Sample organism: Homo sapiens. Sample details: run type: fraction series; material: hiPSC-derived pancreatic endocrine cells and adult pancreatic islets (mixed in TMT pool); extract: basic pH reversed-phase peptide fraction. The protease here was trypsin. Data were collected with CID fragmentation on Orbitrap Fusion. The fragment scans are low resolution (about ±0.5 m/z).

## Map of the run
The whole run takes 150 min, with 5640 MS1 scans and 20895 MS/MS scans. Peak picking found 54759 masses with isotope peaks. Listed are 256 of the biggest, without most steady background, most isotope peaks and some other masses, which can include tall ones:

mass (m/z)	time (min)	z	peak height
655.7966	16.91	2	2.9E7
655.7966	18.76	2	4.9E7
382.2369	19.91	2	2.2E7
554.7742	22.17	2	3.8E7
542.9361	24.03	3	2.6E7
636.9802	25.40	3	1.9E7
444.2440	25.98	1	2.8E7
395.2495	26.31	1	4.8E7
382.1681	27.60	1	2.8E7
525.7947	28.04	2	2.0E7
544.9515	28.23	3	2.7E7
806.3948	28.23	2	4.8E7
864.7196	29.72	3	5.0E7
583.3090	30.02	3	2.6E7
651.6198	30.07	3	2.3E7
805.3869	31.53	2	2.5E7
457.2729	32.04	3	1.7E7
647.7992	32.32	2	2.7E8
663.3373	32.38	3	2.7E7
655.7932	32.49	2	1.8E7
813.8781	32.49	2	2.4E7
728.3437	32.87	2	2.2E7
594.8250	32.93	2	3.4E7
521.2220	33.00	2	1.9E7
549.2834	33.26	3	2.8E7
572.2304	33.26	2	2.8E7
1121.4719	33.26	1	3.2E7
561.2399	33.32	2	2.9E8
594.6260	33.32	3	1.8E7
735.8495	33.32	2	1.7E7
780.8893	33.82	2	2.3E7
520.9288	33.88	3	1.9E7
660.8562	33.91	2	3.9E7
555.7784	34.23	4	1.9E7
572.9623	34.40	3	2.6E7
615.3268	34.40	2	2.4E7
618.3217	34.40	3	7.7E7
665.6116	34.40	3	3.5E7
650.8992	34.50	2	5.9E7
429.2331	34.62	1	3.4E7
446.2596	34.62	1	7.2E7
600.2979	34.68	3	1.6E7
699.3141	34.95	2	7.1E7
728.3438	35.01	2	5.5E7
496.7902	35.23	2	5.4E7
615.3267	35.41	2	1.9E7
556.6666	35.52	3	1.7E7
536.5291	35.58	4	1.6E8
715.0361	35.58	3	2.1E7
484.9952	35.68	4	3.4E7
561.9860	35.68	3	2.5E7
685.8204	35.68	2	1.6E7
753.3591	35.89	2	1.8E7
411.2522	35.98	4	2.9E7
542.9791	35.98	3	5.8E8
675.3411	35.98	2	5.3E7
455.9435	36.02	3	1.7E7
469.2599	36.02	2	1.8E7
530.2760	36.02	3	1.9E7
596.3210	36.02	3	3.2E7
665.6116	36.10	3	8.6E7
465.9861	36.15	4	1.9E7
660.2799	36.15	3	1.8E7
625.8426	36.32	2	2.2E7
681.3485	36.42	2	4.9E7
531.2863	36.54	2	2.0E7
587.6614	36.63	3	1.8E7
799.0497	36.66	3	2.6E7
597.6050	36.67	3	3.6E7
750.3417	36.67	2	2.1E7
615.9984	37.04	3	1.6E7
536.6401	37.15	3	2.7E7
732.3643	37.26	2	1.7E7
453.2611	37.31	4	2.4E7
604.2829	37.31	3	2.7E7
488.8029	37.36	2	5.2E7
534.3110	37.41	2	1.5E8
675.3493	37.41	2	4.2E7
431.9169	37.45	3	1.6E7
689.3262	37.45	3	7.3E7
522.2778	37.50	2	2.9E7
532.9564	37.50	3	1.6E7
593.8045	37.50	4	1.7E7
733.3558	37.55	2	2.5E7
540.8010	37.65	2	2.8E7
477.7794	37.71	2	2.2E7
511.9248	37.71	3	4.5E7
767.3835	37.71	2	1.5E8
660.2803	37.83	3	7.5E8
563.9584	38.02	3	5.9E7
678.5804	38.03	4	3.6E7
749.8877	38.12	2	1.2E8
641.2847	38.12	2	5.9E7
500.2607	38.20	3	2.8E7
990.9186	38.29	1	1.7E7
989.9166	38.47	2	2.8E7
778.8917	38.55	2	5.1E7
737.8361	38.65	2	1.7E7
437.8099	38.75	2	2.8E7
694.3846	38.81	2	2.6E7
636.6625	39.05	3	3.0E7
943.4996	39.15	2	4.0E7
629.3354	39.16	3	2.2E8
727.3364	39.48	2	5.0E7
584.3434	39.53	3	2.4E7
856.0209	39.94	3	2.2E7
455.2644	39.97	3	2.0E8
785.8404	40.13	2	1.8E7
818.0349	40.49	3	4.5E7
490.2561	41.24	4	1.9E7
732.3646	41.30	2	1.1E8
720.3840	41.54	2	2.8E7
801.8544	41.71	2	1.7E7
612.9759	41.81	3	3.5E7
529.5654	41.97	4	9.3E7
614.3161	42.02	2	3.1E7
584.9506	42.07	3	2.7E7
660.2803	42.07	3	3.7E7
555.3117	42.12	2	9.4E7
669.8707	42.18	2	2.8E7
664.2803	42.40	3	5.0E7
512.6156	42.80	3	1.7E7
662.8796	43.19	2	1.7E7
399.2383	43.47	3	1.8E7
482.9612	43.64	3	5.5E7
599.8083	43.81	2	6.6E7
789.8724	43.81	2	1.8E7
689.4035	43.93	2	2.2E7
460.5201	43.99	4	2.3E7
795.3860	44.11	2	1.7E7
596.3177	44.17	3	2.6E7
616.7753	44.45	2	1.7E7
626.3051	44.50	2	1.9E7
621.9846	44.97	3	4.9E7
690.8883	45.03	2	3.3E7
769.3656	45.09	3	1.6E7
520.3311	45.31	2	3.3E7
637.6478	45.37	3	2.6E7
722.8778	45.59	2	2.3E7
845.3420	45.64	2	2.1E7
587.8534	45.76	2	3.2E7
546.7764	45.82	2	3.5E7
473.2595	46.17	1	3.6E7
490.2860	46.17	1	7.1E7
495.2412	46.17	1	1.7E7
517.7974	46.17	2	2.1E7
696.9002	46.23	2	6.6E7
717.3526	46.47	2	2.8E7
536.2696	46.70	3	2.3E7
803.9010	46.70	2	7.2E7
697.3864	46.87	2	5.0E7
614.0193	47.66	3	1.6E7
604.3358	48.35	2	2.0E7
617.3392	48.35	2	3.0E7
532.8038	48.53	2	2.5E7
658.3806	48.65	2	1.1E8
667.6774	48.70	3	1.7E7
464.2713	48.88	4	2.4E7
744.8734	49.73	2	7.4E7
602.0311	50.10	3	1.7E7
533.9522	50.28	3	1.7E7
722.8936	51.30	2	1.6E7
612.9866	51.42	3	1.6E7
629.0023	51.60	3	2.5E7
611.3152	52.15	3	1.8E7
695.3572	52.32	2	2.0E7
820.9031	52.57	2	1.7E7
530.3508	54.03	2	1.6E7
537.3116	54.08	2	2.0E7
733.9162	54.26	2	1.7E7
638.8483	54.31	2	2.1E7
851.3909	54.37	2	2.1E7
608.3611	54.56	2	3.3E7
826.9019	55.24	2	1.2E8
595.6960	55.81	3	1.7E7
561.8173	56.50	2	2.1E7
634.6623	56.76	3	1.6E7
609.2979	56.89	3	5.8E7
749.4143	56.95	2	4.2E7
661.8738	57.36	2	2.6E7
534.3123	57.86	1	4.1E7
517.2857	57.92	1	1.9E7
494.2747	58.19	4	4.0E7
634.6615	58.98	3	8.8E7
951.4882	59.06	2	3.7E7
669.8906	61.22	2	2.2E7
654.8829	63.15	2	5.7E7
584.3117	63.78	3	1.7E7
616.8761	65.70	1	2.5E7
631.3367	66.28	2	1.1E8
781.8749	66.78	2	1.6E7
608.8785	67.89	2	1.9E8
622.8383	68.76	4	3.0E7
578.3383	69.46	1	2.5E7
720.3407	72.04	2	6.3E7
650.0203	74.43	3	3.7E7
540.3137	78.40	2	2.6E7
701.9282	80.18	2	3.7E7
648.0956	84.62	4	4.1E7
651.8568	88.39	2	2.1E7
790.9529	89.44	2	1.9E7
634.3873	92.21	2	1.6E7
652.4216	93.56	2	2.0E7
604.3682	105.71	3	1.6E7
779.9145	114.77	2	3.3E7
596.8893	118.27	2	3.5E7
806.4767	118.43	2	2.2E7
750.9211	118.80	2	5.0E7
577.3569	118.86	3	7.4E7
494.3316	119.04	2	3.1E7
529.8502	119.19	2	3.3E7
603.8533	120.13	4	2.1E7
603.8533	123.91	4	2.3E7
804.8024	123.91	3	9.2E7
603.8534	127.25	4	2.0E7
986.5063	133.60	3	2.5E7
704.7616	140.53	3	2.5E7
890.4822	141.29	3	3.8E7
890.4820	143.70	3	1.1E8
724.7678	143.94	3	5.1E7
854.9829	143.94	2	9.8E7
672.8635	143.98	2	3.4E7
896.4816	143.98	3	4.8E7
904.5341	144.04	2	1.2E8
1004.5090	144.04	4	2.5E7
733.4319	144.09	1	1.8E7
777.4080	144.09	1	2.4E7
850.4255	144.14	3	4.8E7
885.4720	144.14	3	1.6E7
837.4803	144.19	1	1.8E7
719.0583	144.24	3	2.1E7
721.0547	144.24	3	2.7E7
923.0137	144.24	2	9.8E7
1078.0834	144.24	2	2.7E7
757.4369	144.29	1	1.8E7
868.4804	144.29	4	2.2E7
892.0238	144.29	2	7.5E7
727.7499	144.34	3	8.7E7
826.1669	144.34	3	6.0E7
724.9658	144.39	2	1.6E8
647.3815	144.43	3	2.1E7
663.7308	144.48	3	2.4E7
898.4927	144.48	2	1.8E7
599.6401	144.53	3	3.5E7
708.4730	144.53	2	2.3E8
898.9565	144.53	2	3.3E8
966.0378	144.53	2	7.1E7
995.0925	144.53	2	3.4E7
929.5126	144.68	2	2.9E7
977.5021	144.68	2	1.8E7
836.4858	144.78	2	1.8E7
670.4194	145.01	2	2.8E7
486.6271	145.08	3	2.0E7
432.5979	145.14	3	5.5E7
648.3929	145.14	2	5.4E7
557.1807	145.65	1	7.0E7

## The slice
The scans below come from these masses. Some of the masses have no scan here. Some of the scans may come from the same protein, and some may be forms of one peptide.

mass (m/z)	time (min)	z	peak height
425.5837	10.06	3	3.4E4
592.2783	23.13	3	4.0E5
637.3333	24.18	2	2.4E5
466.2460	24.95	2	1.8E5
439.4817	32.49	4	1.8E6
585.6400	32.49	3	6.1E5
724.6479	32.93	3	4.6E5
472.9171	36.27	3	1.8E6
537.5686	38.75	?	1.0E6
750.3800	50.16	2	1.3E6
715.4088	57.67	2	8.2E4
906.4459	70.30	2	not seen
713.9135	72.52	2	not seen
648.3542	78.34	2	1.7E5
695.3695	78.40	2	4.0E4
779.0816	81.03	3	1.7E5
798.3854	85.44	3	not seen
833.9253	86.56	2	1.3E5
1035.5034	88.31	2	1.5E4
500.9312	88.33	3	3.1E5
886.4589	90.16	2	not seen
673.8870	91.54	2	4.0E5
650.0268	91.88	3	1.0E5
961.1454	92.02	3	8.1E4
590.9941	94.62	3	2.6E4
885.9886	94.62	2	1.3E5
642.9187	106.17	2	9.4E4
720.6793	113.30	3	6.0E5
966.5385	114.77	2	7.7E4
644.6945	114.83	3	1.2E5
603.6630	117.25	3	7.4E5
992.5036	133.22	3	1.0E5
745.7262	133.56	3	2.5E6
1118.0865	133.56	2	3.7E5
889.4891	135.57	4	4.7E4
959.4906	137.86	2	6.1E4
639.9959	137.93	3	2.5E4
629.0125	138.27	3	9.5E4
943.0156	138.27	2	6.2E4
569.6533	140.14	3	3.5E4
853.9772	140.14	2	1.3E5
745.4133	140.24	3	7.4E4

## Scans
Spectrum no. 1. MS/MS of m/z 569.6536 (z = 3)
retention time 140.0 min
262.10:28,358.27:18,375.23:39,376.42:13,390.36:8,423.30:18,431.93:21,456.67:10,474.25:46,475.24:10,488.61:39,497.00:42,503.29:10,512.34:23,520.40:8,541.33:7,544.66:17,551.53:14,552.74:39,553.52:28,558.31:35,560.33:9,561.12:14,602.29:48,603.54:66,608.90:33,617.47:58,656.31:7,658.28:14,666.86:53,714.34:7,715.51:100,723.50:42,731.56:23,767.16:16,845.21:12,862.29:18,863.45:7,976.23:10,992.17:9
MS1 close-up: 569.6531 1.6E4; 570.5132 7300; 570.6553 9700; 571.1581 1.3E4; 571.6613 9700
Peak labels: [(262.10, "y2 +SR"), (375.23, "y3 +I"), (474.25, "y4 +V"), (731.56, "y6 +QE"), (423.30, "y7 2+ +N"), (497.00, "y8 2+ +F"), (390.36, "b1 +(+229.16)-C(+57.02)"), (503.29, "b2 +L"), (602.29, "b3 +V"), (715.51, "b4 +I"), (862.29, "b5 +F"), (431.93, "b5 2+"), (488.61, "b6 2+ +N"), (552.74, "b7 2+ +Q"), (617.47, "b8 2+ +E"), (666.86, "b9 2+ +V"), (723.50, "b10 2+ +I"), (767.16, "b11 2+ +S"), (358.27, "y3-NH3 or b4 2+"), (376.42, "y3 iso1"), (863.45, "b5 iso1")]
Assignment: (+229.16)-C(+57.02)LVIFNQEVISR
Chance of being right: 0.99
Could also be: none in contention

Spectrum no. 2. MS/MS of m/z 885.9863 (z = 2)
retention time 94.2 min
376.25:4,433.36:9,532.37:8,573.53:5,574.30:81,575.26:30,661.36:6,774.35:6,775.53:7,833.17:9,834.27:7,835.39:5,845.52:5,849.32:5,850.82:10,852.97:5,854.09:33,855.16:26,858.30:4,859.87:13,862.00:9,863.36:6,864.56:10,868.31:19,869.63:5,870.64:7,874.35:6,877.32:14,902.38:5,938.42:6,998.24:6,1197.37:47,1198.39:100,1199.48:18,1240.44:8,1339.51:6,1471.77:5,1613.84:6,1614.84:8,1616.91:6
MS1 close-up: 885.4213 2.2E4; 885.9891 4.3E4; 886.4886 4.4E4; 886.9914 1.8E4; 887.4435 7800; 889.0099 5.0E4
Peak labels: [(376.25, "y1 +K(+229.16)"), (433.36, "y2 +G"), (532.37, "y3 +V"), (661.36, "y4 +E"), (774.35, "y5 +L"), (1197.37, "y8 +PYY"), (574.30, "b4"), (575.26, "b4 iso1")]
Assignment: (+229.16)-ATGDPYYLEVGK(+229.16)
Chance of being right: 0.99
Could also be: none in contention

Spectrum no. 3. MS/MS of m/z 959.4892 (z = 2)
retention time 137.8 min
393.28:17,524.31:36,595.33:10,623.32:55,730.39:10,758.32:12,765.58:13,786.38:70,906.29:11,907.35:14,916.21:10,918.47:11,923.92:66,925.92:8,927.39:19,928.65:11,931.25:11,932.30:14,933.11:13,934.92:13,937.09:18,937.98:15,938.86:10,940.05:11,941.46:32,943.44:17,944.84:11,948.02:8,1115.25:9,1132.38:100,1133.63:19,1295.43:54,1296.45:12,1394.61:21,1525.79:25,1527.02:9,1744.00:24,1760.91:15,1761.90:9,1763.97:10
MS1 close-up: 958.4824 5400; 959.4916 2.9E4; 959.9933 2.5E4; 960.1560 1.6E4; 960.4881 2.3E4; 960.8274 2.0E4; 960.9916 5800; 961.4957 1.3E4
Peak labels: [(907.35, "y8"), (1132.38, "y10 +PQ"), (1295.43, "y11 +Y"), (1394.61, "y12 +V"), (1525.79, "y13 +M"), (393.28, "b1 +(+229.16)-Y"), (524.31, "b2 +M"), (623.32, "b3 +V"), (786.38, "b4 +Y"), (1744.00, "b13"), (595.33, "a3"), (758.32, "a4"), (1296.45, "y11 iso1")]
Assignment: (+229.16)-YMVYPQTFALNADR
Chance of being right: 0.90
Could also be: none in contention

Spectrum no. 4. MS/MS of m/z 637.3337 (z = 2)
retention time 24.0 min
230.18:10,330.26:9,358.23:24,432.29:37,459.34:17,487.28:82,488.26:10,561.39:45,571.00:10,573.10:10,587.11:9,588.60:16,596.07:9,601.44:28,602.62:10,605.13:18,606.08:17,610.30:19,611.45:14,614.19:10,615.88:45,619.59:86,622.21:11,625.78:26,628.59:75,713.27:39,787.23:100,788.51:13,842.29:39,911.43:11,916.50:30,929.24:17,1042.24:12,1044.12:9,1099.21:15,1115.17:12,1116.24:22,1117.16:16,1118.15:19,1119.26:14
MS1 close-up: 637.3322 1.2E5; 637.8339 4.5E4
Peak labels: [(432.29, "y4"), (561.39, "y5 +E"), (787.23, "y7 +PE"), (916.50, "y8 +E"), (358.23, "b1 +(+229.16)-Q"), (487.28, "b2 +E"), (713.27, "b4 +PE"), (842.29, "b5 +E"), (929.24, "b6 +S"), (911.43, "b6-H2O"), (330.26, "a1"), (459.34, "a2"), (628.59, "p-H2O 2+"), (488.26, "b2 iso1")]
Assignment: (+229.16)-QEPEESLGR
Chance of being right: 0.99
Could also be: none in contention

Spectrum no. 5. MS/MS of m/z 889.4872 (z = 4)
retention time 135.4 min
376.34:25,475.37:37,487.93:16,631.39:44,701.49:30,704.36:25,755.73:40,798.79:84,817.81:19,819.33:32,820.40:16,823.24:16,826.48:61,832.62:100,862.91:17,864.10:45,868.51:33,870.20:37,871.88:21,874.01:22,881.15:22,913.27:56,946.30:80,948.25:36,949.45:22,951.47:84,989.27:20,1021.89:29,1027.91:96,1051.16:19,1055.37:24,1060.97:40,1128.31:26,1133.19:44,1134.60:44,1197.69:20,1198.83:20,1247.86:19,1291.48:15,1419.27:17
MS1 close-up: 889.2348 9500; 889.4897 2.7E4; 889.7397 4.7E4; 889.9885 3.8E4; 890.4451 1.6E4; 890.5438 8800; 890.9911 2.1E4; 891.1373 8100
Peak labels: [(376.34, "y1 +K(+229.16)"), (475.37, "y2 +V"), (704.36, "y4 +ND"), (819.33, "y5 +D"), (948.25, "y6 +E"), (1055.37, "y14 2+"), (701.49, "b2 +(+229.16)-K(+229.16)N"), (487.93, "b4 2+ +IC(+57.02)"), (946.30, "b10 2+"), (1051.16, "b12 2+ +PL"), (755.73, "b13 3+ +Y"), (798.79, "b14 3+ +E"), (1247.86, "b15 2+ +T"), (870.20, "b16 3+ +I"), (913.27, "b17 3+ +E"), (951.47, "b18 3+ +D"), (989.27, "b19 3+ +N"), (1027.91, "b20 3+ +D"), (1060.97, "b21 3+ +V"), (832.62, "y12 2+ or b15 3+"), (1291.48, "y18 2+ or y9"), (820.40, "y5 iso1")]
Assignment: (+229.16)-K(+229.16)NIC(+57.02)WGTQSK(+229.16)PLYETIEDNDVK(+229.16)
Chance of being right: 0.99
Could also be: none in contention

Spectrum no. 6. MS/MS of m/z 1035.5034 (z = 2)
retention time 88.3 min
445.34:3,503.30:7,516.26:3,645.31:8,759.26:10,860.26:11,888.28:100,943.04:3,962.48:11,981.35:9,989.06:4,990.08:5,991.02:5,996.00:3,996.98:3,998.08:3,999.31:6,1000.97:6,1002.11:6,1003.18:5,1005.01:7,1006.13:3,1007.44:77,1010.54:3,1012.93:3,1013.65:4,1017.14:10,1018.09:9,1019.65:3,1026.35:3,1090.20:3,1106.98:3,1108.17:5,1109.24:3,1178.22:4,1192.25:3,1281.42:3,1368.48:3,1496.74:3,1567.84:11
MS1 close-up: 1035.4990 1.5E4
Peak labels: [(962.48, "y8"), (1281.42, "y11 +ATF"), (1368.48, "y12 +S"), (1496.74, "y14 +GA"), (1567.84, "y15 +A"), (503.30, "b3 +(+229.16)-TGD"), (860.26, "b8"), (1026.35, "p-H2O 2+")]
Assignment: (+229.16)-TGDAGASATFPMQC(+57.02)SALR
Chance of being right: 0.90
Could also be: none in contention

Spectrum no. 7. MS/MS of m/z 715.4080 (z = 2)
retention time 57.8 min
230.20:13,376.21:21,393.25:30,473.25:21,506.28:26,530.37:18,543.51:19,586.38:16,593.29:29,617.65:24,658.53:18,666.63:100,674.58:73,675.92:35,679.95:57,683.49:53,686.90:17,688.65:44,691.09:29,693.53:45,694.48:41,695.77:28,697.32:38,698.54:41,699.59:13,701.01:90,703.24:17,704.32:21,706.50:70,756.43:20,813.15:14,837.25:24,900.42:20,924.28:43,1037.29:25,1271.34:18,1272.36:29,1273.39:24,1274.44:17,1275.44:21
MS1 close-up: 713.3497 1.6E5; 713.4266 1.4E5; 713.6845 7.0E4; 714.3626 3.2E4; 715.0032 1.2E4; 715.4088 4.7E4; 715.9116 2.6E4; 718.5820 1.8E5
Peak labels: [(376.21, "y1 +K(+229.16)"), (473.25, "y2 +P"), (530.37, "y3 +G"), (674.58, "y5 +GS"), (837.25, "y6 +Y"), (924.28, "y7 +S"), (1037.29, "y8 +L"), (393.25, "b1 +(+229.16)-Y"), (506.28, "b2 +L"), (593.29, "b3 +S"), (756.43, "b4 +Y"), (813.15, "b5 +G"), (900.42, "b6 +S"), (706.50, "p-H2O 2+")]
Assignment: (+229.16)-YLSYGSGPK(+229.16)
Chance of being right: 0.99
Could also be: none in contention

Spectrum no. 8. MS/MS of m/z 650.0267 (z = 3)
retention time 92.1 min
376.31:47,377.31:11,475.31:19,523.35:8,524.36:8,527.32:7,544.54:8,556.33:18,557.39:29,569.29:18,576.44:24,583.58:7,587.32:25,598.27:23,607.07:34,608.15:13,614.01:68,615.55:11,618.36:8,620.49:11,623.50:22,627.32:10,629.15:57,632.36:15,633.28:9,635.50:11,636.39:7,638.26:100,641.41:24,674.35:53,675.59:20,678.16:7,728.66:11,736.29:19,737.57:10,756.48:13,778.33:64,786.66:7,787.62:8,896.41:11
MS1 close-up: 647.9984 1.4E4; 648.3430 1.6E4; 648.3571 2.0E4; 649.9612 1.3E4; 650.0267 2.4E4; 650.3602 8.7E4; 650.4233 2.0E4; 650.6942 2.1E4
Peak labels: [(376.31, "y1 +K(+229.16)"), (475.31, "y2 +V"), (576.44, "y3 +T"), (736.29, "y4 +C(+57.02)"), (638.26, "y9 2+"), (527.32, "b3 +(+229.16)-LLA"), (674.35, "b4 +M(+15.99)"), (556.33, "b8 2+"), (607.07, "b9 2+ +T"), (737.57, "b11 2+ +C(+57.02)T"), (377.31, "y1 iso1")]
Assignment: (+229.16)-LLAM(+15.99)PPNETC(+57.02)TVK(+229.16)
Chance of being right: 0.99
Could also be: none in contention

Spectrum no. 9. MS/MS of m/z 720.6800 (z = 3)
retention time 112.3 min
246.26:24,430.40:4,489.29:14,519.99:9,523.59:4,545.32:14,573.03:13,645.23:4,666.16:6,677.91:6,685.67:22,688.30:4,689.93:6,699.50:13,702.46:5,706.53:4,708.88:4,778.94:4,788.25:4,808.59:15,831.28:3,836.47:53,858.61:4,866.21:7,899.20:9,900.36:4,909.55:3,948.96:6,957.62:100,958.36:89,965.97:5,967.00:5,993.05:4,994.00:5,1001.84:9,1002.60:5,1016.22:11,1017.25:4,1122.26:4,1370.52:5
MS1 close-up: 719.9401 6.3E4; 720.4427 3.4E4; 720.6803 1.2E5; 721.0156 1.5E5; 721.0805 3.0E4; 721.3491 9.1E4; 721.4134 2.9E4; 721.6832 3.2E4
Peak labels: [(246.26, "y2 +AR"), (489.29, "y4 +QD"), (573.03, "y9 2+"), (808.59, "y14 2+"), (866.21, "y15 2+ +D"), (430.40, "b2 +(+229.16)-AE"), (545.32, "b3 +D"), (788.25, "b6 +GSV"), (666.16, "b10 2+"), (778.94, "b12 2+ +LI"), (836.47, "b13 2+ +D"), (957.62, "b15 2+ +QD"), (699.50, "y6-H2O"), (677.91, "y11-H2O 2+"), (948.96, "b15-H2O 2+")]
Assignment: (+229.16)-AEDGSVIDYELIDQDAR with a sodium ion in place of a proton (+21.982 Da); the site is not settled
Chance of being right: 0.40
Could also be: another sequence or form (confidence 0.60)

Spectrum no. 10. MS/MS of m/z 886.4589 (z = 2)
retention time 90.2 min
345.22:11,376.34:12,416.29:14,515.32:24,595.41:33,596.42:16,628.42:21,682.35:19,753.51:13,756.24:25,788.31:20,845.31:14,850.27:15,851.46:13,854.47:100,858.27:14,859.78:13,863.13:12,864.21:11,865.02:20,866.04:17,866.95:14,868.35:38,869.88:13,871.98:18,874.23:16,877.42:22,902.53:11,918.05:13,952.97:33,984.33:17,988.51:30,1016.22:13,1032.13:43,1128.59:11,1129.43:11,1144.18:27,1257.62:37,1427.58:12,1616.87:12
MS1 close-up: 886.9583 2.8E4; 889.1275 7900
Peak labels: [(376.34, "y1 +K(+229.16)"), (756.24, "y4 +C(+57.02)GY"), (984.33, "y6 +VE"), (1257.62, "y8 +LC(+57.02)"), (1427.58, "y10 +AV"), (345.22, "b1 +(+229.16)-D"), (416.29, "b2 +A"), (515.32, "b3 +V"), (628.42, "b4 +L"), (788.31, "b5 +C(+57.02)"), (868.35, "y5-NH3"), (877.42, "p-H2O 2+")]
Assignment: (+229.16)-DAVLC(+57.02)VEC(+57.02)GYK(+229.16)
Chance of being right: 0.99
Could also be: none in contention

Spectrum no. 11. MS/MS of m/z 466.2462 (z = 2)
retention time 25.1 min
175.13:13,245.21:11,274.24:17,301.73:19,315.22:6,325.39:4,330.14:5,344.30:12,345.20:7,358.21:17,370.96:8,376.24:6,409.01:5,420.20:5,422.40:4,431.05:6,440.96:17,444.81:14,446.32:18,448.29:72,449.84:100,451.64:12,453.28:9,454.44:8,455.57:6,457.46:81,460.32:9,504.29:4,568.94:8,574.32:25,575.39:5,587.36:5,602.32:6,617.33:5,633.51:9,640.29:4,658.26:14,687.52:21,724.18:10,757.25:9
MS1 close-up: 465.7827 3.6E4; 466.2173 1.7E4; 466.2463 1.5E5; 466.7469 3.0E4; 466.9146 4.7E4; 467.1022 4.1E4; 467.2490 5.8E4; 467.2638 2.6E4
Peak labels: -
Assignment: no reliable match

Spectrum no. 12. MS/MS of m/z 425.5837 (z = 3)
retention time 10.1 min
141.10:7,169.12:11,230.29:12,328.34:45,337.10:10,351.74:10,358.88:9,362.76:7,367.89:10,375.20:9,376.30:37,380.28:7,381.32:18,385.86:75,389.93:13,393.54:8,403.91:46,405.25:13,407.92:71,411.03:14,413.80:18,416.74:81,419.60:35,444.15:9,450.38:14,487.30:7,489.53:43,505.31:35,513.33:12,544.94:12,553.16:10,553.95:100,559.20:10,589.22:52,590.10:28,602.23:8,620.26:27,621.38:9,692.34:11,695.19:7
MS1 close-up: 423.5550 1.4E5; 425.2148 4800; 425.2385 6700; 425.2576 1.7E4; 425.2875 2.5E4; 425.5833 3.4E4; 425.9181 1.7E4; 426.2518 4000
Peak labels: [(376.30, "y1 +K(+229.16)"), (505.31, "y2 +E"), (602.23, "y3 +P"), (444.15, "b2 +(+229.16)-TL"), (337.10, "b5 2+ +GGD"), (385.86, "b6 2+ +P"), (450.38, "b7 2+ +E"), (487.30, "y2-H2O"), (328.34, "b5-H2O 2+"), (419.60, "p-H2O 3+")]
Assignment: (+229.16)-TLGGDPEK(+229.16)
Chance of being right: 0.80
Could also be: (+229.16)-DVSAAPEK(+229.16) (confidence 0.20)
Another sequence also explains some of the peaks.

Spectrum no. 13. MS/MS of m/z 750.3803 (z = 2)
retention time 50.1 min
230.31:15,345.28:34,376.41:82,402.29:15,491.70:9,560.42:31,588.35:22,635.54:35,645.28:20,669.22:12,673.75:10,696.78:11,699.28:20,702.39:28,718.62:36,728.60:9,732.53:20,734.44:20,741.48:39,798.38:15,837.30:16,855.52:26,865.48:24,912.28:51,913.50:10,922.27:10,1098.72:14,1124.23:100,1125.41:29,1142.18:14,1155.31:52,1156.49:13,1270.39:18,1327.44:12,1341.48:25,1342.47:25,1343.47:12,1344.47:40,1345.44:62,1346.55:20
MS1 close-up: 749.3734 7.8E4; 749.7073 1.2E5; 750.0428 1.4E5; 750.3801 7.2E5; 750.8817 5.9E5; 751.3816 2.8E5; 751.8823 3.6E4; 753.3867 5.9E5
Peak labels: [(376.41, "y1 +K(+229.16)"), (635.54, "y4 +GSD"), (798.38, "y5 +Y"), (855.52, "y6 +G"), (912.28, "y7 +G"), (1098.72, "y8 +W"), (1155.31, "y9 +G"), (345.28, "b1 +(+229.16)-D"), (402.29, "b2 +G"), (588.35, "b3 +W"), (645.28, "b4 +G"), (702.39, "b5 +G"), (865.48, "b6 +Y"), (922.27, "b7 +G"), (560.42, "a3"), (741.48, "p-H2O 2+"), (1156.49, "y9 iso1")]
Assignment: (+229.16)-DGWGGYGSDK(+229.16)
Chance of being right: 0.99
Could also be: none in contention

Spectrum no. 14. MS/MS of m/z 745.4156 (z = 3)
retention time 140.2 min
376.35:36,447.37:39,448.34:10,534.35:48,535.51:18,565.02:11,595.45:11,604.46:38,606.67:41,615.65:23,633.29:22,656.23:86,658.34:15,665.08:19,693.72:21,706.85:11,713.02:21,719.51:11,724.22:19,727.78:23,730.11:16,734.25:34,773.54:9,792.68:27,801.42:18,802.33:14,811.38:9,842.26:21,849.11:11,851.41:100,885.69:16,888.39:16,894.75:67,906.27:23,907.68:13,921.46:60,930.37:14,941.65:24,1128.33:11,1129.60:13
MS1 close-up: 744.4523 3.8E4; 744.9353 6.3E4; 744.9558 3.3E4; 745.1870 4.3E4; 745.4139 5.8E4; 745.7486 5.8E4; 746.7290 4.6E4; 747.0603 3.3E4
Peak labels: [(376.35, "y1 +K(+229.16)"), (447.37, "y2 +A"), (534.35, "y3 +S"), (633.29, "y4 +V"), (906.27, "y7 +GTD"), (658.34, "b4"), (565.02, "b8 2+"), (615.65, "b9 2+ +T"), (665.08, "b10 2+ +V"), (693.72, "b11 2+ +G"), (801.42, "b13 2+ +TD"), (851.41, "b14 2+ +V"), (894.75, "b15 2+ +S"), (930.37, "b16 2+ +A"), (606.67, "b9-H2O 2+"), (792.68, "b13-H2O 2+"), (885.69, "b15-H2O 2+"), (448.34, "y2 iso1"), (535.51, "y3 iso1")]
Assignment: (+229.16)-ALDEPPYLTVGTDVSAK(+229.16)
Chance of being right: 0.99
Could also be: none in contention

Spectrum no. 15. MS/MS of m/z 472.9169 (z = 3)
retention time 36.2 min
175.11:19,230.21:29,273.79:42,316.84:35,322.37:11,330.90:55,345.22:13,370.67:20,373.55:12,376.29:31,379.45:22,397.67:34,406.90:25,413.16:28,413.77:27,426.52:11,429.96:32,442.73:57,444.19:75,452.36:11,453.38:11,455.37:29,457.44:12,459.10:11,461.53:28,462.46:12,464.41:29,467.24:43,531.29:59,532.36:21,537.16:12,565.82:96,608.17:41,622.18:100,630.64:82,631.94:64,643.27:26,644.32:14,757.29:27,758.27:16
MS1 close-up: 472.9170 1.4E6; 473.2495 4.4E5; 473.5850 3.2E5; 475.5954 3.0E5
Peak labels: [(175.11, "y1 +R"), (345.22, "y3 +GL"), (531.29, "y4 +W"), (273.79, "b2 2+ +(+229.16)-C(+57.02)R"), (444.19, "b5 2+ +NPE"), (537.16, "b6 2+ +W"), (622.18, "b8 2+ +GL"), (330.90, "y5 2+ or b3 2+"), (379.45, "y6 2+ or b4 2+"), (643.27, "b3-NH3 or y5-NH3"), (757.29, "y6 or b4"), (467.24, "p-H2O 3+"), (532.36, "y4 iso1")]
Assignment: (+229.16)-C(+57.02)RNPEWGLR
Chance of being right: 0.99
Could also be: none in contention

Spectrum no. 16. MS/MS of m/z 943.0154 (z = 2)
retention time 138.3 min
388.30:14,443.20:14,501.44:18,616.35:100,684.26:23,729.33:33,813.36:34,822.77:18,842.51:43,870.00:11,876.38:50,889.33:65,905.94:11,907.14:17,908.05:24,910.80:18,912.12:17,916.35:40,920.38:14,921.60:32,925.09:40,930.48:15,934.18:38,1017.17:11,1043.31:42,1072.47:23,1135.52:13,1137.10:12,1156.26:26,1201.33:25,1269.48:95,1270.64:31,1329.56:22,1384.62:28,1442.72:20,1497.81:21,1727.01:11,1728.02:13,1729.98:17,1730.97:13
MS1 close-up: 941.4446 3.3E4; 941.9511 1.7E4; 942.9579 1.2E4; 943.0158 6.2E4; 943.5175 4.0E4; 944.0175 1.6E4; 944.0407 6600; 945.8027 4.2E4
Peak labels: [(443.20, "y4"), (684.26, "y6 +QI"), (813.36, "y7 +E"), (1043.31, "y9 +TE"), (1156.26, "y10 +L"), (1269.48, "y11 +L"), (1384.62, "y12 +D"), (1497.81, "y13 +L"), (388.30, "b2 +(+229.16)-SA"), (501.44, "b3 +L"), (616.35, "b4 +D"), (729.33, "b5 +L"), (842.51, "b6 +L"), (1072.47, "b8 +TE"), (1201.33, "b9 +E"), (1329.56, "b10 +Q"), (1442.72, "b11 +I"), (934.18, "p-H2O 2+"), (1270.64, "y11 iso1")]
Assignment: (+229.16)-SALDLLTEEQIGPNR
Chance of being right: 0.99
Could also be: none in contention

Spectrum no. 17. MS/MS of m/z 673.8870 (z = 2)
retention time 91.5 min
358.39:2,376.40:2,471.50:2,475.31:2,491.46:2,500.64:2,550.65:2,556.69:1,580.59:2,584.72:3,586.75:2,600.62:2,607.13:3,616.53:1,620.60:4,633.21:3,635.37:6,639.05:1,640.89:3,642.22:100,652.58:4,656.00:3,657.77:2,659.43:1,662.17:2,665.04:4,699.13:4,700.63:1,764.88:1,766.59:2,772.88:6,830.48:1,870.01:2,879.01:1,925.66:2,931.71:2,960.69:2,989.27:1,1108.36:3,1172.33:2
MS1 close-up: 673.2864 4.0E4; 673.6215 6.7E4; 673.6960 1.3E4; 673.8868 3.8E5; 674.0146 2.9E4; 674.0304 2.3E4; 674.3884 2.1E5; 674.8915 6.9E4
Peak labels: [(358.39, "b1 +(+229.16)-Q"), (584.72, "b3 +LL"), (665.04, "p-H2O 2+")]
Assignment: (+229.16)-QLLM(+15.99)VGGLDR
Chance of being right: 0.90
Could also be: none in contention

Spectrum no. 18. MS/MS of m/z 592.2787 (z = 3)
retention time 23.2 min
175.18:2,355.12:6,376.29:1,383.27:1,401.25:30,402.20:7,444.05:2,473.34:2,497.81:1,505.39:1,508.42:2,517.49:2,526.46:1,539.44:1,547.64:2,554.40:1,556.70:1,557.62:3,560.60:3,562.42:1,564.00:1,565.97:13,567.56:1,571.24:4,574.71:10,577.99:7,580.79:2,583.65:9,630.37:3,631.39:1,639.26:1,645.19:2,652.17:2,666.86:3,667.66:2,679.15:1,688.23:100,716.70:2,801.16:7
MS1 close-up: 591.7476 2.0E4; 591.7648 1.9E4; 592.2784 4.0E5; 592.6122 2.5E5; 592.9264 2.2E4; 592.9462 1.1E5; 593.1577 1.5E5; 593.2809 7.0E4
Peak labels: [(401.25, "y3 +PER"), (571.24, "b3 +(+229.16)-QRG"), (508.42, "b6 2+ +WEE"), (565.97, "b7 2+ +D"), (630.37, "b8 2+ +E"), (688.23, "b9 2+ +D"), (801.16, "b11 2+ +PE"), (402.20, "y3 iso1")]
Assignment: (+229.16)-QRGWEEDEDPER
Chance of being right: 0.99
Could also be: none in contention

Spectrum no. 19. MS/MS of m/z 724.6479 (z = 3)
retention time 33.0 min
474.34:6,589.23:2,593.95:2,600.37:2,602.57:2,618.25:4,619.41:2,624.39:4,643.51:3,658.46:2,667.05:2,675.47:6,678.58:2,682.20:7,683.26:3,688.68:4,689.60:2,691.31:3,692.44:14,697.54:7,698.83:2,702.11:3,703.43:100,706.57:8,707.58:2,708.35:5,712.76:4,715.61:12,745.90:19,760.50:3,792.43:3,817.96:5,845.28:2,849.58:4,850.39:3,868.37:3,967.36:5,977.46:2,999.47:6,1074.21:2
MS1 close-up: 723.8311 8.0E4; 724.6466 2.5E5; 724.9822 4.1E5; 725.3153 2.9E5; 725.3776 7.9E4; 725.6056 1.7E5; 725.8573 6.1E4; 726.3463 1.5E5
Peak labels: [(682.20, "y6"), (868.37, "y8 +AD"), (792.43, "y14 2+"), (474.34, "b2 +(+229.16)-ED"), (589.23, "b3 +D"), (745.90, "b11 2+"), (999.47, "b16 2+"), (683.26, "y6 iso1")]
Assignment: (+229.16)-EDDRSWQGTADGGM(+15.99)MDR
Chance of being right: 0.45
Could also be: (+229.16)-EDDRSWQGTADGGMM(+15.99)DR (confidence 0.40)
Same sequence; the site is what is uncertain.

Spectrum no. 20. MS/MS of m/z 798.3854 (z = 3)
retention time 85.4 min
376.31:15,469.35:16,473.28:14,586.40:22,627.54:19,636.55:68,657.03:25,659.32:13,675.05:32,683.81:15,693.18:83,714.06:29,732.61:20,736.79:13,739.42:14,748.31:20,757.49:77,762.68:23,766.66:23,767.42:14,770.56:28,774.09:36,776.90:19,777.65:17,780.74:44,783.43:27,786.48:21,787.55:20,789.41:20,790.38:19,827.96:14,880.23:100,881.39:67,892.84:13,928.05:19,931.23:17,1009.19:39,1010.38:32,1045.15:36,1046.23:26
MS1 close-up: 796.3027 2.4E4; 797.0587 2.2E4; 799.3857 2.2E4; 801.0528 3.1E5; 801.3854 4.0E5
Peak labels: [(783.43, "y7"), (880.23, "y8 +P"), (1009.19, "y9 +E"), (675.05, "y12 2+ +PEL"), (931.23, "b7"), (1045.15, "b9 +GG"), (636.55, "b11 2+ +PE"), (693.18, "b12 2+ +L"), (757.49, "b13 2+ +E"), (683.81, "b12-H2O 2+"), (748.31, "b13-H2O 2+"), (473.28, "a3"), (881.39, "y8 iso1"), (1046.23, "b9 iso1")]
Assignment: (+229.16)-SLAADDEGGPELEPDYGTATR
Chance of being right: 0.90
Could also be: none in contention

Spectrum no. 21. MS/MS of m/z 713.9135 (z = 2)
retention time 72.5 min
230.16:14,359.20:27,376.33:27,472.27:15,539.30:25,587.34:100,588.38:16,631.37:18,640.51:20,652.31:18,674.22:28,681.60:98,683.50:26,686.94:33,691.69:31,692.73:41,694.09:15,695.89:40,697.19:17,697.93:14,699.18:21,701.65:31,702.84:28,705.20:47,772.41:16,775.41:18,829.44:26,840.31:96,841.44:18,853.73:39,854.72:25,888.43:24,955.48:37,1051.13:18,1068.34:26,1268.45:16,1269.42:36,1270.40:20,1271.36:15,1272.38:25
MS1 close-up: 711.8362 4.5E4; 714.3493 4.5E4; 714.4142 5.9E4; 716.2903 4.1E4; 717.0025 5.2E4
Peak labels: [(376.33, "y1 +K(+229.16)"), (539.30, "y2 +Y"), (652.31, "y3 +L"), (840.31, "y5 +ST"), (955.48, "y6 +D"), (1068.34, "y7 +I"), (359.20, "b1 +(+229.16)-E"), (472.27, "b2 +I"), (587.34, "b3 +D"), (674.22, "b4 +S"), (775.41, "b5 +T"), (888.43, "b6 +L"), (705.20, "p-H2O 2+"), (588.38, "b3 iso1"), (841.44, "y5 iso1")]
Assignment: (+229.16)-EIDSTLYK(+229.16)
Chance of being right: 0.99
Could also be: none in contention

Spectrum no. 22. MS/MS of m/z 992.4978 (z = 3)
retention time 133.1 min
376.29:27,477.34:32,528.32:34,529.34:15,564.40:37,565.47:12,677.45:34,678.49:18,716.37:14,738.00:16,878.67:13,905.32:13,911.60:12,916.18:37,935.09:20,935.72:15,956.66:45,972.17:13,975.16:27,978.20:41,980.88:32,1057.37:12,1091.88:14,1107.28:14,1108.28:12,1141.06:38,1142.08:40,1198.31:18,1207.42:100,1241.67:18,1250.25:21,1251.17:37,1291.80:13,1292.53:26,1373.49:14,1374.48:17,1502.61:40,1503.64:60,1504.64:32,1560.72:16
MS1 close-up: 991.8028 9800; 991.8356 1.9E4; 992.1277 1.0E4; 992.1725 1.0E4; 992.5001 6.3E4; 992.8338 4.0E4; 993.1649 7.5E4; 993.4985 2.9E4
Peak labels: [(376.29, "y1 +K(+229.16)"), (477.34, "y2 +T"), (564.40, "y3 +S"), (677.45, "y4 +L"), (916.18, "y15 2+"), (716.37, "b4"), (1373.49, "b10"), (1502.61, "b11 +E"), (878.67, "b14 2+ +GPV"), (935.09, "b15 2+ +I"), (1250.25, "b21 2+"), (935.72, "y16-H2O 2+"), (1141.06, "b19-H2O 2+"), (1291.80, "b22-H2O 2+"), (565.47, "y3 iso1"), (678.49, "y4 iso1")]
Assignment: (+229.16)-NEENEQDGDLEGPVIDESVLSTK(+229.16)
Chance of being right: 0.90
Could also be: none in contention

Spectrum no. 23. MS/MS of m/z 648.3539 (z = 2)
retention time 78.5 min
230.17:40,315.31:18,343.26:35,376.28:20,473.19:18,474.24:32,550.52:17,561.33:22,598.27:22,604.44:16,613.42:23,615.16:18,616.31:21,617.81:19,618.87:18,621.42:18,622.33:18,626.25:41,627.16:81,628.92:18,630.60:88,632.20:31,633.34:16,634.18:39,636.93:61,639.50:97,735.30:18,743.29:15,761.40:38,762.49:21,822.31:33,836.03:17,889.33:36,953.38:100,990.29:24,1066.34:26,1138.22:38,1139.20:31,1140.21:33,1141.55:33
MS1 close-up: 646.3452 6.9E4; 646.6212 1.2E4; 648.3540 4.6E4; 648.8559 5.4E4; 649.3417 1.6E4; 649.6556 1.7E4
Peak labels: [(735.30, "y6"), (822.31, "y7 +S"), (953.38, "y8 +M"), (343.26, "b1 +(+229.16)-I"), (474.24, "b2 +M"), (561.33, "b3 +S"), (761.40, "b5 +SI"), (889.33, "b6 +Q"), (990.29, "b7 +T"), (743.29, "b5-H2O"), (315.31, "a1"), (639.50, "p-H2O 2+"), (762.49, "b5 iso1")]
Assignment: (+229.16)-IMSSIQTMR
Chance of being right: 0.99
Could also be: none in contention

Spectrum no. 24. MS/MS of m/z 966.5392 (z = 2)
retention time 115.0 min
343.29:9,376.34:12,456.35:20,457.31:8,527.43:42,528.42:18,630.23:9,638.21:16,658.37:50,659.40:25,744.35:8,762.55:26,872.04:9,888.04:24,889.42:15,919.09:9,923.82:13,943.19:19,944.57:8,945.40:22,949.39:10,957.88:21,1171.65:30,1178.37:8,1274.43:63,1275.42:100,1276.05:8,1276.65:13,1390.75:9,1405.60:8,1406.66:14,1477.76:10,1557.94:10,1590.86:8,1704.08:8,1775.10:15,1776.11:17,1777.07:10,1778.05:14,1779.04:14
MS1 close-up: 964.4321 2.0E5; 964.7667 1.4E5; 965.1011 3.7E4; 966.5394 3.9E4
Compared with scan 8, this peptide measures about 15.99 Da lighter. Recurring here: scan 8's b3, y1 and y9 2+. Shifted by that mass: scan 8's b4 to 658.37.
Peak labels: [(376.34, "y1 +K(+229.16)"), (1274.43, "y9"), (638.21, "y9 2+"), (1405.60, "y10 +M"), (343.29, "b1 +(+229.16)-L"), (456.35, "b2 +L"), (527.43, "b3 +A"), (658.37, "b4 +M"), (949.39, "y6-NH3 or b7-NH3"), (957.88, "p-H2O 2+"), (528.42, "b3 iso1"), (659.40, "b4 iso1")]
Assignment: (+229.16)-LLAMPPNETC(+57.02)TVK(+229.16)
Chance of being right: 0.90
Could also be: none in contention

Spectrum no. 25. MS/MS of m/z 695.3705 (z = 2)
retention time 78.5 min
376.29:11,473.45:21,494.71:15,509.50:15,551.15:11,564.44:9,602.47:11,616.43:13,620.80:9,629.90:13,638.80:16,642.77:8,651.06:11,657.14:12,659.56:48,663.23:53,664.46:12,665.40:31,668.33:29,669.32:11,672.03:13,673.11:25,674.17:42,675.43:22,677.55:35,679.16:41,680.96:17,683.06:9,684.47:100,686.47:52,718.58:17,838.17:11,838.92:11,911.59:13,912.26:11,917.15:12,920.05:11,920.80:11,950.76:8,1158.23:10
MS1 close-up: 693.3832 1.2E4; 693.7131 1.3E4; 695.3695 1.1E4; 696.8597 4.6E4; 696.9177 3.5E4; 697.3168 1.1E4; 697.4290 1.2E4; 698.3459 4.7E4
Peak labels: [(675.43, "y6"), (616.43, "b4"), (686.47, "p-H2O 2+")]
Assignment: (+229.16)-GSELVGWAEGR
Chance of being right: 0.90
Could also be: none in contention

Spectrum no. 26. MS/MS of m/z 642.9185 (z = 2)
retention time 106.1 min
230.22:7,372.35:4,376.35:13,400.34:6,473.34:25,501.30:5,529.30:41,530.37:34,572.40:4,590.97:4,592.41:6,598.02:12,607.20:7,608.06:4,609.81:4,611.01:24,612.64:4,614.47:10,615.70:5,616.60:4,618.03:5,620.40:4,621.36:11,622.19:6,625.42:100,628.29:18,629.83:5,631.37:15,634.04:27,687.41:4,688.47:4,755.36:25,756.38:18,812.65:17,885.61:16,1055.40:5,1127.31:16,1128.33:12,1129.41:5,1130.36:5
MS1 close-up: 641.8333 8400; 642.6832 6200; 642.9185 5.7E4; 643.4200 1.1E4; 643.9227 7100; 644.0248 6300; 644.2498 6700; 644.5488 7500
Peak labels: [(376.35, "y1 +K(+229.16)"), (473.34, "y2 +P"), (530.37, "y3 +G"), (885.61, "y6 +EIL"), (400.34, "b2 +(+229.16)-GL"), (529.30, "b3 +E"), (755.36, "b5 +IL"), (812.65, "b6 +G"), (372.35, "a2"), (501.30, "a3"), (614.47, "a4"), (625.42, "b4-NH3 or y4-H2O"), (634.04, "p-H2O 2+")]
Assignment: (+229.16)-GLEILGPK(+229.16)
Chance of being right: 0.98
Could also be: none in contention

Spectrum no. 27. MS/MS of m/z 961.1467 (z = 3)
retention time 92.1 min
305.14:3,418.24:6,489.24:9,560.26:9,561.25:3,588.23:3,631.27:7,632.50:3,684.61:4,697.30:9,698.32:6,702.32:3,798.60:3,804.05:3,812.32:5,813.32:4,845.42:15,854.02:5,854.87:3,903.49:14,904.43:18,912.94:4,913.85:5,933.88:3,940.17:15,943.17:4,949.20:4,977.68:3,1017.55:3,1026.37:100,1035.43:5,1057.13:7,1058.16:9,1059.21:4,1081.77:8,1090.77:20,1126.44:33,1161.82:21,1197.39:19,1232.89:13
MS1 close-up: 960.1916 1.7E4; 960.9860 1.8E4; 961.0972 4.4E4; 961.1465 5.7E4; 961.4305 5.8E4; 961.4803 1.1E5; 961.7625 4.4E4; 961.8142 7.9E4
Peak labels: [(913.85, "y14 2+"), (949.20, "y15 2+ +A"), (977.68, "y16 2+ +G"), (1026.37, "y17 2+ +P"), (1090.77, "y18 2+ +E"), (1126.44, "y19 2+ +A"), (1161.82, "y20 2+ +A"), (1197.39, "y21 2+ +A"), (798.60, "y21 3+"), (1232.89, "y22 2+ +A"), (305.14, "b2 +(+42.01)-M(+15.99)D"), (418.24, "b3 +L"), (489.24, "b4 +A"), (560.26, "b5 +A"), (631.27, "b6 +A"), (702.32, "b7 +A"), (940.17, "y15-H2O 2+"), (1081.77, "y18-H2O 2+"), (845.42, "b17-H2O 2+"), (561.25, "b5 iso1")]
Assignment: (+42.01)-M(+15.99)DLAAAAEPGAGSQHLEVRDEVAEK(+229.16)
Chance of being right: 0.99
Could also be: none in contention

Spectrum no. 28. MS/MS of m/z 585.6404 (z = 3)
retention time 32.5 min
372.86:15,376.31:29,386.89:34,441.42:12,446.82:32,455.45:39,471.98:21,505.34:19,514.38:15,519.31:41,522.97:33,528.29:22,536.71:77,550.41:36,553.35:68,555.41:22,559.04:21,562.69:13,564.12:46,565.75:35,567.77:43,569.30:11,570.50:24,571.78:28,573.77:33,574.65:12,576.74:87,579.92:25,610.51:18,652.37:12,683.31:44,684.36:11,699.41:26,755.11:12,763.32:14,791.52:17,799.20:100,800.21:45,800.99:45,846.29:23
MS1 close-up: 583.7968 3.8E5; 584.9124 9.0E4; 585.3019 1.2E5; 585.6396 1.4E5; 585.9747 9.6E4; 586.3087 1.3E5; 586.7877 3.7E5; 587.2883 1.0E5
Peak labels: [(376.31, "y1 +K(+229.16)"), (683.31, "y3 +FC(+57.02)"), (846.29, "y4 +Y"), (699.41, "y8 2+"), (514.38, "b2 +(+229.16)-QR"), (386.89, "b4 2+ +EE"), (455.45, "b5 2+ +H"), (536.71, "b6 2+ +Y"), (610.51, "b7 2+ +F"), (579.92, "p-H2O 3+"), (684.36, "y3 iso1")]
Assignment: (+229.16)-QREEHYFC(+57.02)K(+229.16)
Chance of being right: 0.99
Could also be: none in contention

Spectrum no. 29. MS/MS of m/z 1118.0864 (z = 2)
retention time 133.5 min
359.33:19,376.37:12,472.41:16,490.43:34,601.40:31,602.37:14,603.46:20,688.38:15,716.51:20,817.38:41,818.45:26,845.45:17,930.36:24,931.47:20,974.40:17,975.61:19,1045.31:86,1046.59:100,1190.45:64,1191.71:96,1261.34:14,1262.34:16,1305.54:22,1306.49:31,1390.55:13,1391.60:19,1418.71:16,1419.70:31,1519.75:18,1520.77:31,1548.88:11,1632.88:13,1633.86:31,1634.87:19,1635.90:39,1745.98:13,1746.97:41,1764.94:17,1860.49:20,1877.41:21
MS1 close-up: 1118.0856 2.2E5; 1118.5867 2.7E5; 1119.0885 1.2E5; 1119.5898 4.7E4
Peak labels: [(376.37, "y1 +K(+229.16)"), (490.43, "y2 +N"), (603.46, "y3 +I"), (716.51, "y4 +L"), (845.45, "y5 +E"), (974.40, "y6 +E"), (1190.45, "y8 +SE"), (1305.54, "y9 +D"), (1418.71, "y10 +I"), (359.33, "b1 +(+229.16)-E"), (472.41, "b2 +I"), (601.40, "b3 +E"), (688.38, "b4 +S"), (817.38, "b5 +E"), (930.36, "b6 +I"), (1045.31, "b7 +D"), (1390.55, "b10 +SEE"), (1519.75, "b11 +E"), (1632.88, "b12 +L"), (1745.98, "b13 +I"), (602.37, "b3 iso1"), (818.45, "b5 iso1")]
Assignment: (+229.16)-EIESEIDSEEELINK(+229.16)
Chance of being right: 0.99
Could also be: none in contention

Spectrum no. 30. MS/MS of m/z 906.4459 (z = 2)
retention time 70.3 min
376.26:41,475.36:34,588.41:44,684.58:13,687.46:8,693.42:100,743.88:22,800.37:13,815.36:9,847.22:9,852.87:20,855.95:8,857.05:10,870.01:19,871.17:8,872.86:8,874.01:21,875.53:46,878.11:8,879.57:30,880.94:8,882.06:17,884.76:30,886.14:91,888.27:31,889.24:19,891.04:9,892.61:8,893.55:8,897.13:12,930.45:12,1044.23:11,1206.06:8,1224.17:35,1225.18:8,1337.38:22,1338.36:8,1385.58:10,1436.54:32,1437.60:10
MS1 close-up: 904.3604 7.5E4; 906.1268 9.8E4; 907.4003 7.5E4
Peak labels: -
Assignment: none found

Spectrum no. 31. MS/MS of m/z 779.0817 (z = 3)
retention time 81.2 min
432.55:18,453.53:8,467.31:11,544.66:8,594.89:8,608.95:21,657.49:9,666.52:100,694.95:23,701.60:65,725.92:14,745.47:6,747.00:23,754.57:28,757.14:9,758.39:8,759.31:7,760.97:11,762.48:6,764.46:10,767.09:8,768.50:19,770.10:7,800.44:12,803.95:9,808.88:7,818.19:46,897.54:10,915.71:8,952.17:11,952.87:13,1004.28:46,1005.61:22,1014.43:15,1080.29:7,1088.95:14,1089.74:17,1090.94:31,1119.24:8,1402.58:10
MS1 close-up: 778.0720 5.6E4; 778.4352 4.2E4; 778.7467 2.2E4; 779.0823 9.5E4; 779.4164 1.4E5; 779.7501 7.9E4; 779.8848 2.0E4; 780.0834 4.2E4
Peak labels: [(800.44, "y8"), (1004.28, "y10 +GF"), (1402.58, "y14"), (745.47, "y15 2+ +S"), (952.87, "y17 2+ +K(+229.16)G"), (467.31, "b5 2+"), (544.66, "b7 2+ +PG"), (608.95, "b8 2+ +E"), (666.52, "b9 2+ +D"), (694.95, "b10 2+ +G"), (768.50, "b11 2+ +F"), (818.19, "b12 2+ +V"), (657.49, "b9-H2O 2+"), (808.88, "b12-H2O 2+"), (701.60, "y7 or y14 2+")]
Assignment: (+229.16)-SDK(+229.16)GSPGEDGFVPSALGTR
Chance of being right: 0.99
Could also be: none in contention

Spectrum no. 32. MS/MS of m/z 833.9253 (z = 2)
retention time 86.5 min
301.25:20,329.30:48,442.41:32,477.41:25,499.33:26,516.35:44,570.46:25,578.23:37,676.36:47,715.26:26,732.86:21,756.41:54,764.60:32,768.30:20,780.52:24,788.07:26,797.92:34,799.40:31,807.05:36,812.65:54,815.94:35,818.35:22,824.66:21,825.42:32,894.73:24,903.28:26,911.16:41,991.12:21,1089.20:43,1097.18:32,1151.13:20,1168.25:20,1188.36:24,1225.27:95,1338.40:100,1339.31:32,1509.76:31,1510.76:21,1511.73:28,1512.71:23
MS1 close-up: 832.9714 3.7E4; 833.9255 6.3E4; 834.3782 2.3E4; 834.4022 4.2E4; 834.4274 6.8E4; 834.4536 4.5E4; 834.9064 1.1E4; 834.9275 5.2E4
Peak labels: [(578.23, "y5"), (911.16, "y8 +FGE"), (1097.18, "y10 +GE"), (1168.25, "y11 +A"), (1225.27, "y12 +G"), (1338.40, "y13 +I"), (329.30, "b1 +(+229.16)-V"), (442.41, "b2 +I"), (499.33, "b3 +G"), (570.46, "b4 +A"), (756.41, "b6 +GE"), (903.28, "b7 +F"), (1188.36, "b10 +GEV"), (301.25, "a1"), (824.66, "p-H2O 2+"), (1339.31, "y13 iso1")]
Assignment: (+229.16)-VIGAGEFGEVC(+57.02)SGR
Chance of being right: 0.99
Could also be: none in contention

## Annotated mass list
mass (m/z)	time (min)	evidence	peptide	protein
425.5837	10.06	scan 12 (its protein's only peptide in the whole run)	(+229.16)-TLGGDPEK(+229.16) (uncertain)	IREB2, if the peptide is right (rests on one peptide)
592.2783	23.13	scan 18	(+229.16)-QRGWEEDEDPER	SART1
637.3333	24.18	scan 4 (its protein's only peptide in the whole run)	(+229.16)-QEPEESLGR	PIGQ (rests on one peptide)
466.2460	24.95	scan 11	no label	-
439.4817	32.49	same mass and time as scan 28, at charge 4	(+229.16)-QREEHYFC(+57.02)K(+229.16)	MACROD1
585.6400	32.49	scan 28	(+229.16)-QREEHYFC(+57.02)K(+229.16)	MACROD1
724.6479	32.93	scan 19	(+229.16)-EDDRSWQGTADGGM(+15.99)MDR (site uncertain)	SAFB
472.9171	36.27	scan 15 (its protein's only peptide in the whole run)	(+229.16)-C(+57.02)RNPEWGLR	METTL26 (rests on one peptide)
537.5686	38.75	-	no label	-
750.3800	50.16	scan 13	(+229.16)-DGWGGYGSDK(+229.16)	SAFB (or a close relative)
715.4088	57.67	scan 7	(+229.16)-YLSYGSGPK(+229.16)	USP25
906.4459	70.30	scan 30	no label	-
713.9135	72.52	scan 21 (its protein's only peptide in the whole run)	(+229.16)-EIDSTLYK(+229.16)	BIRC2 (rests on one peptide)
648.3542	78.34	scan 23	(+229.16)-IMSSIQTMR	EPHA7
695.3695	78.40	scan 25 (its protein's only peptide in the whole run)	(+229.16)-GSELVGWAEGR	CPXM1 (rests on one peptide)
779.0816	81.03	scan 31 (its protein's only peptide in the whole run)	(+229.16)-SDK(+229.16)GSPGEDGFVPSALGTR	EEF1AKMT2 (rests on one peptide)
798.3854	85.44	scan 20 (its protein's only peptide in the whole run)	(+229.16)-SLAADDEGGPELEPDYGTATR	ARVCF (rests on one peptide)
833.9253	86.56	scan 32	(+229.16)-VIGAGEFGEVC(+57.02)SGR	EPHA7 (or a close relative)
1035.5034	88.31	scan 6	(+229.16)-TGDAGASATFPMQC(+57.02)SALR	EIF5A (or a close relative)
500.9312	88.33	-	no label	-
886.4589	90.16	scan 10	(+229.16)-DAVLC(+57.02)VEC(+57.02)GYK(+229.16)	MSH3
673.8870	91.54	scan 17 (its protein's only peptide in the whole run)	(+229.16)-QLLM(+15.99)VGGLDR	DARS2 (rests on one peptide)
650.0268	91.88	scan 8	(+229.16)-LLAM(+15.99)PPNETC(+57.02)TVK(+229.16)	HBS1L
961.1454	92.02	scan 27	(+42.01)-M(+15.99)DLAAAAEPGAGSQHLEVRDEVAEK(+229.16)	MCM6
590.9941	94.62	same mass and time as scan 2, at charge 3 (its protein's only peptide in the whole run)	(+229.16)-ATGDPYYLEVGK(+229.16)	EDEM3 (rests on one peptide)
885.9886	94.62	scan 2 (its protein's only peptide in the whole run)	(+229.16)-ATGDPYYLEVGK(+229.16)	EDEM3 (rests on one peptide)
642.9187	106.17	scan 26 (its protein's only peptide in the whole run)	(+229.16)-GLEILGPK(+229.16)	CUL7 (rests on one peptide)
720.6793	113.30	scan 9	(+229.16)-AEDGSVIDYELIDQDAR and a sodium ion in place of a proton (+21.982 Da), position not fixed by the fragments (only a guess)	ANXA2, if the peptide is right
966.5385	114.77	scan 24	(+229.16)-LLAMPPNETC(+57.02)TVK(+229.16)	HBS1L
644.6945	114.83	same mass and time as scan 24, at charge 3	(+229.16)-LLAMPPNETC(+57.02)TVK(+229.16)	HBS1L
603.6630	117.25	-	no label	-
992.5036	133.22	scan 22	(+229.16)-NEENEQDGDLEGPVIDESVLSTK(+229.16)	TUT7
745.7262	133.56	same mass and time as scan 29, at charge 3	(+229.16)-EIESEIDSEEELINK(+229.16)	MCM6
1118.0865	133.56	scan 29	(+229.16)-EIESEIDSEEELINK(+229.16)	MCM6
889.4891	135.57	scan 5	(+229.16)-K(+229.16)NIC(+57.02)WGTQSK(+229.16)PLYETIEDNDVK(+229.16)	MRPS30
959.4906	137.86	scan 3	(+229.16)-YMVYPQTFALNADR	MRPS30
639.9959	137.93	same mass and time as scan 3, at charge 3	(+229.16)-YMVYPQTFALNADR	MRPS30
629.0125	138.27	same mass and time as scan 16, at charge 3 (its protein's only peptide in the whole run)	(+229.16)-SALDLLTEEQIGPNR	NOCT (rests on one peptide)
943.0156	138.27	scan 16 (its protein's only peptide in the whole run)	(+229.16)-SALDLLTEEQIGPNR	NOCT (rests on one peptide)
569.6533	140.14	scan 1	(+229.16)-C(+57.02)LVIFNQEVISR	SIN3A
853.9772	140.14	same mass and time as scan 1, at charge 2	(+229.16)-C(+57.02)LVIFNQEVISR	SIN3A
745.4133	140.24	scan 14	(+229.16)-ALDEPPYLTVGTDVSAK(+229.16)	ARID4B

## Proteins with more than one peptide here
- Scans 3 and 5: 2 peptides of Large ribosomal subunit protein mL65 (MRPS30, Q9NP92). These scans cover residues 91-104 and 390-411 of its 439 residues.
- Scans 13 and 19: 2 peptides of Scaffold attachment factor B1 (SAFB, Q15424). These scans cover residues 796-805 and 828-844 of its 915 residues. 1 of the peptides could also come from a close relative.
- Scans 23 and 32: 2 peptides of Ephrin type-A receptor 7 (EPHA7, Q15375). These scans cover residues 638-651 and 977-985 of its 998 residues. 1 of the peptides could also come from a close relative.
- Scans 27 and 29: 2 peptides of DNA replication licensing factor MCM6 (MCM6, Q14566). These scans cover residues 1-25 and 755-769 of its 821 residues.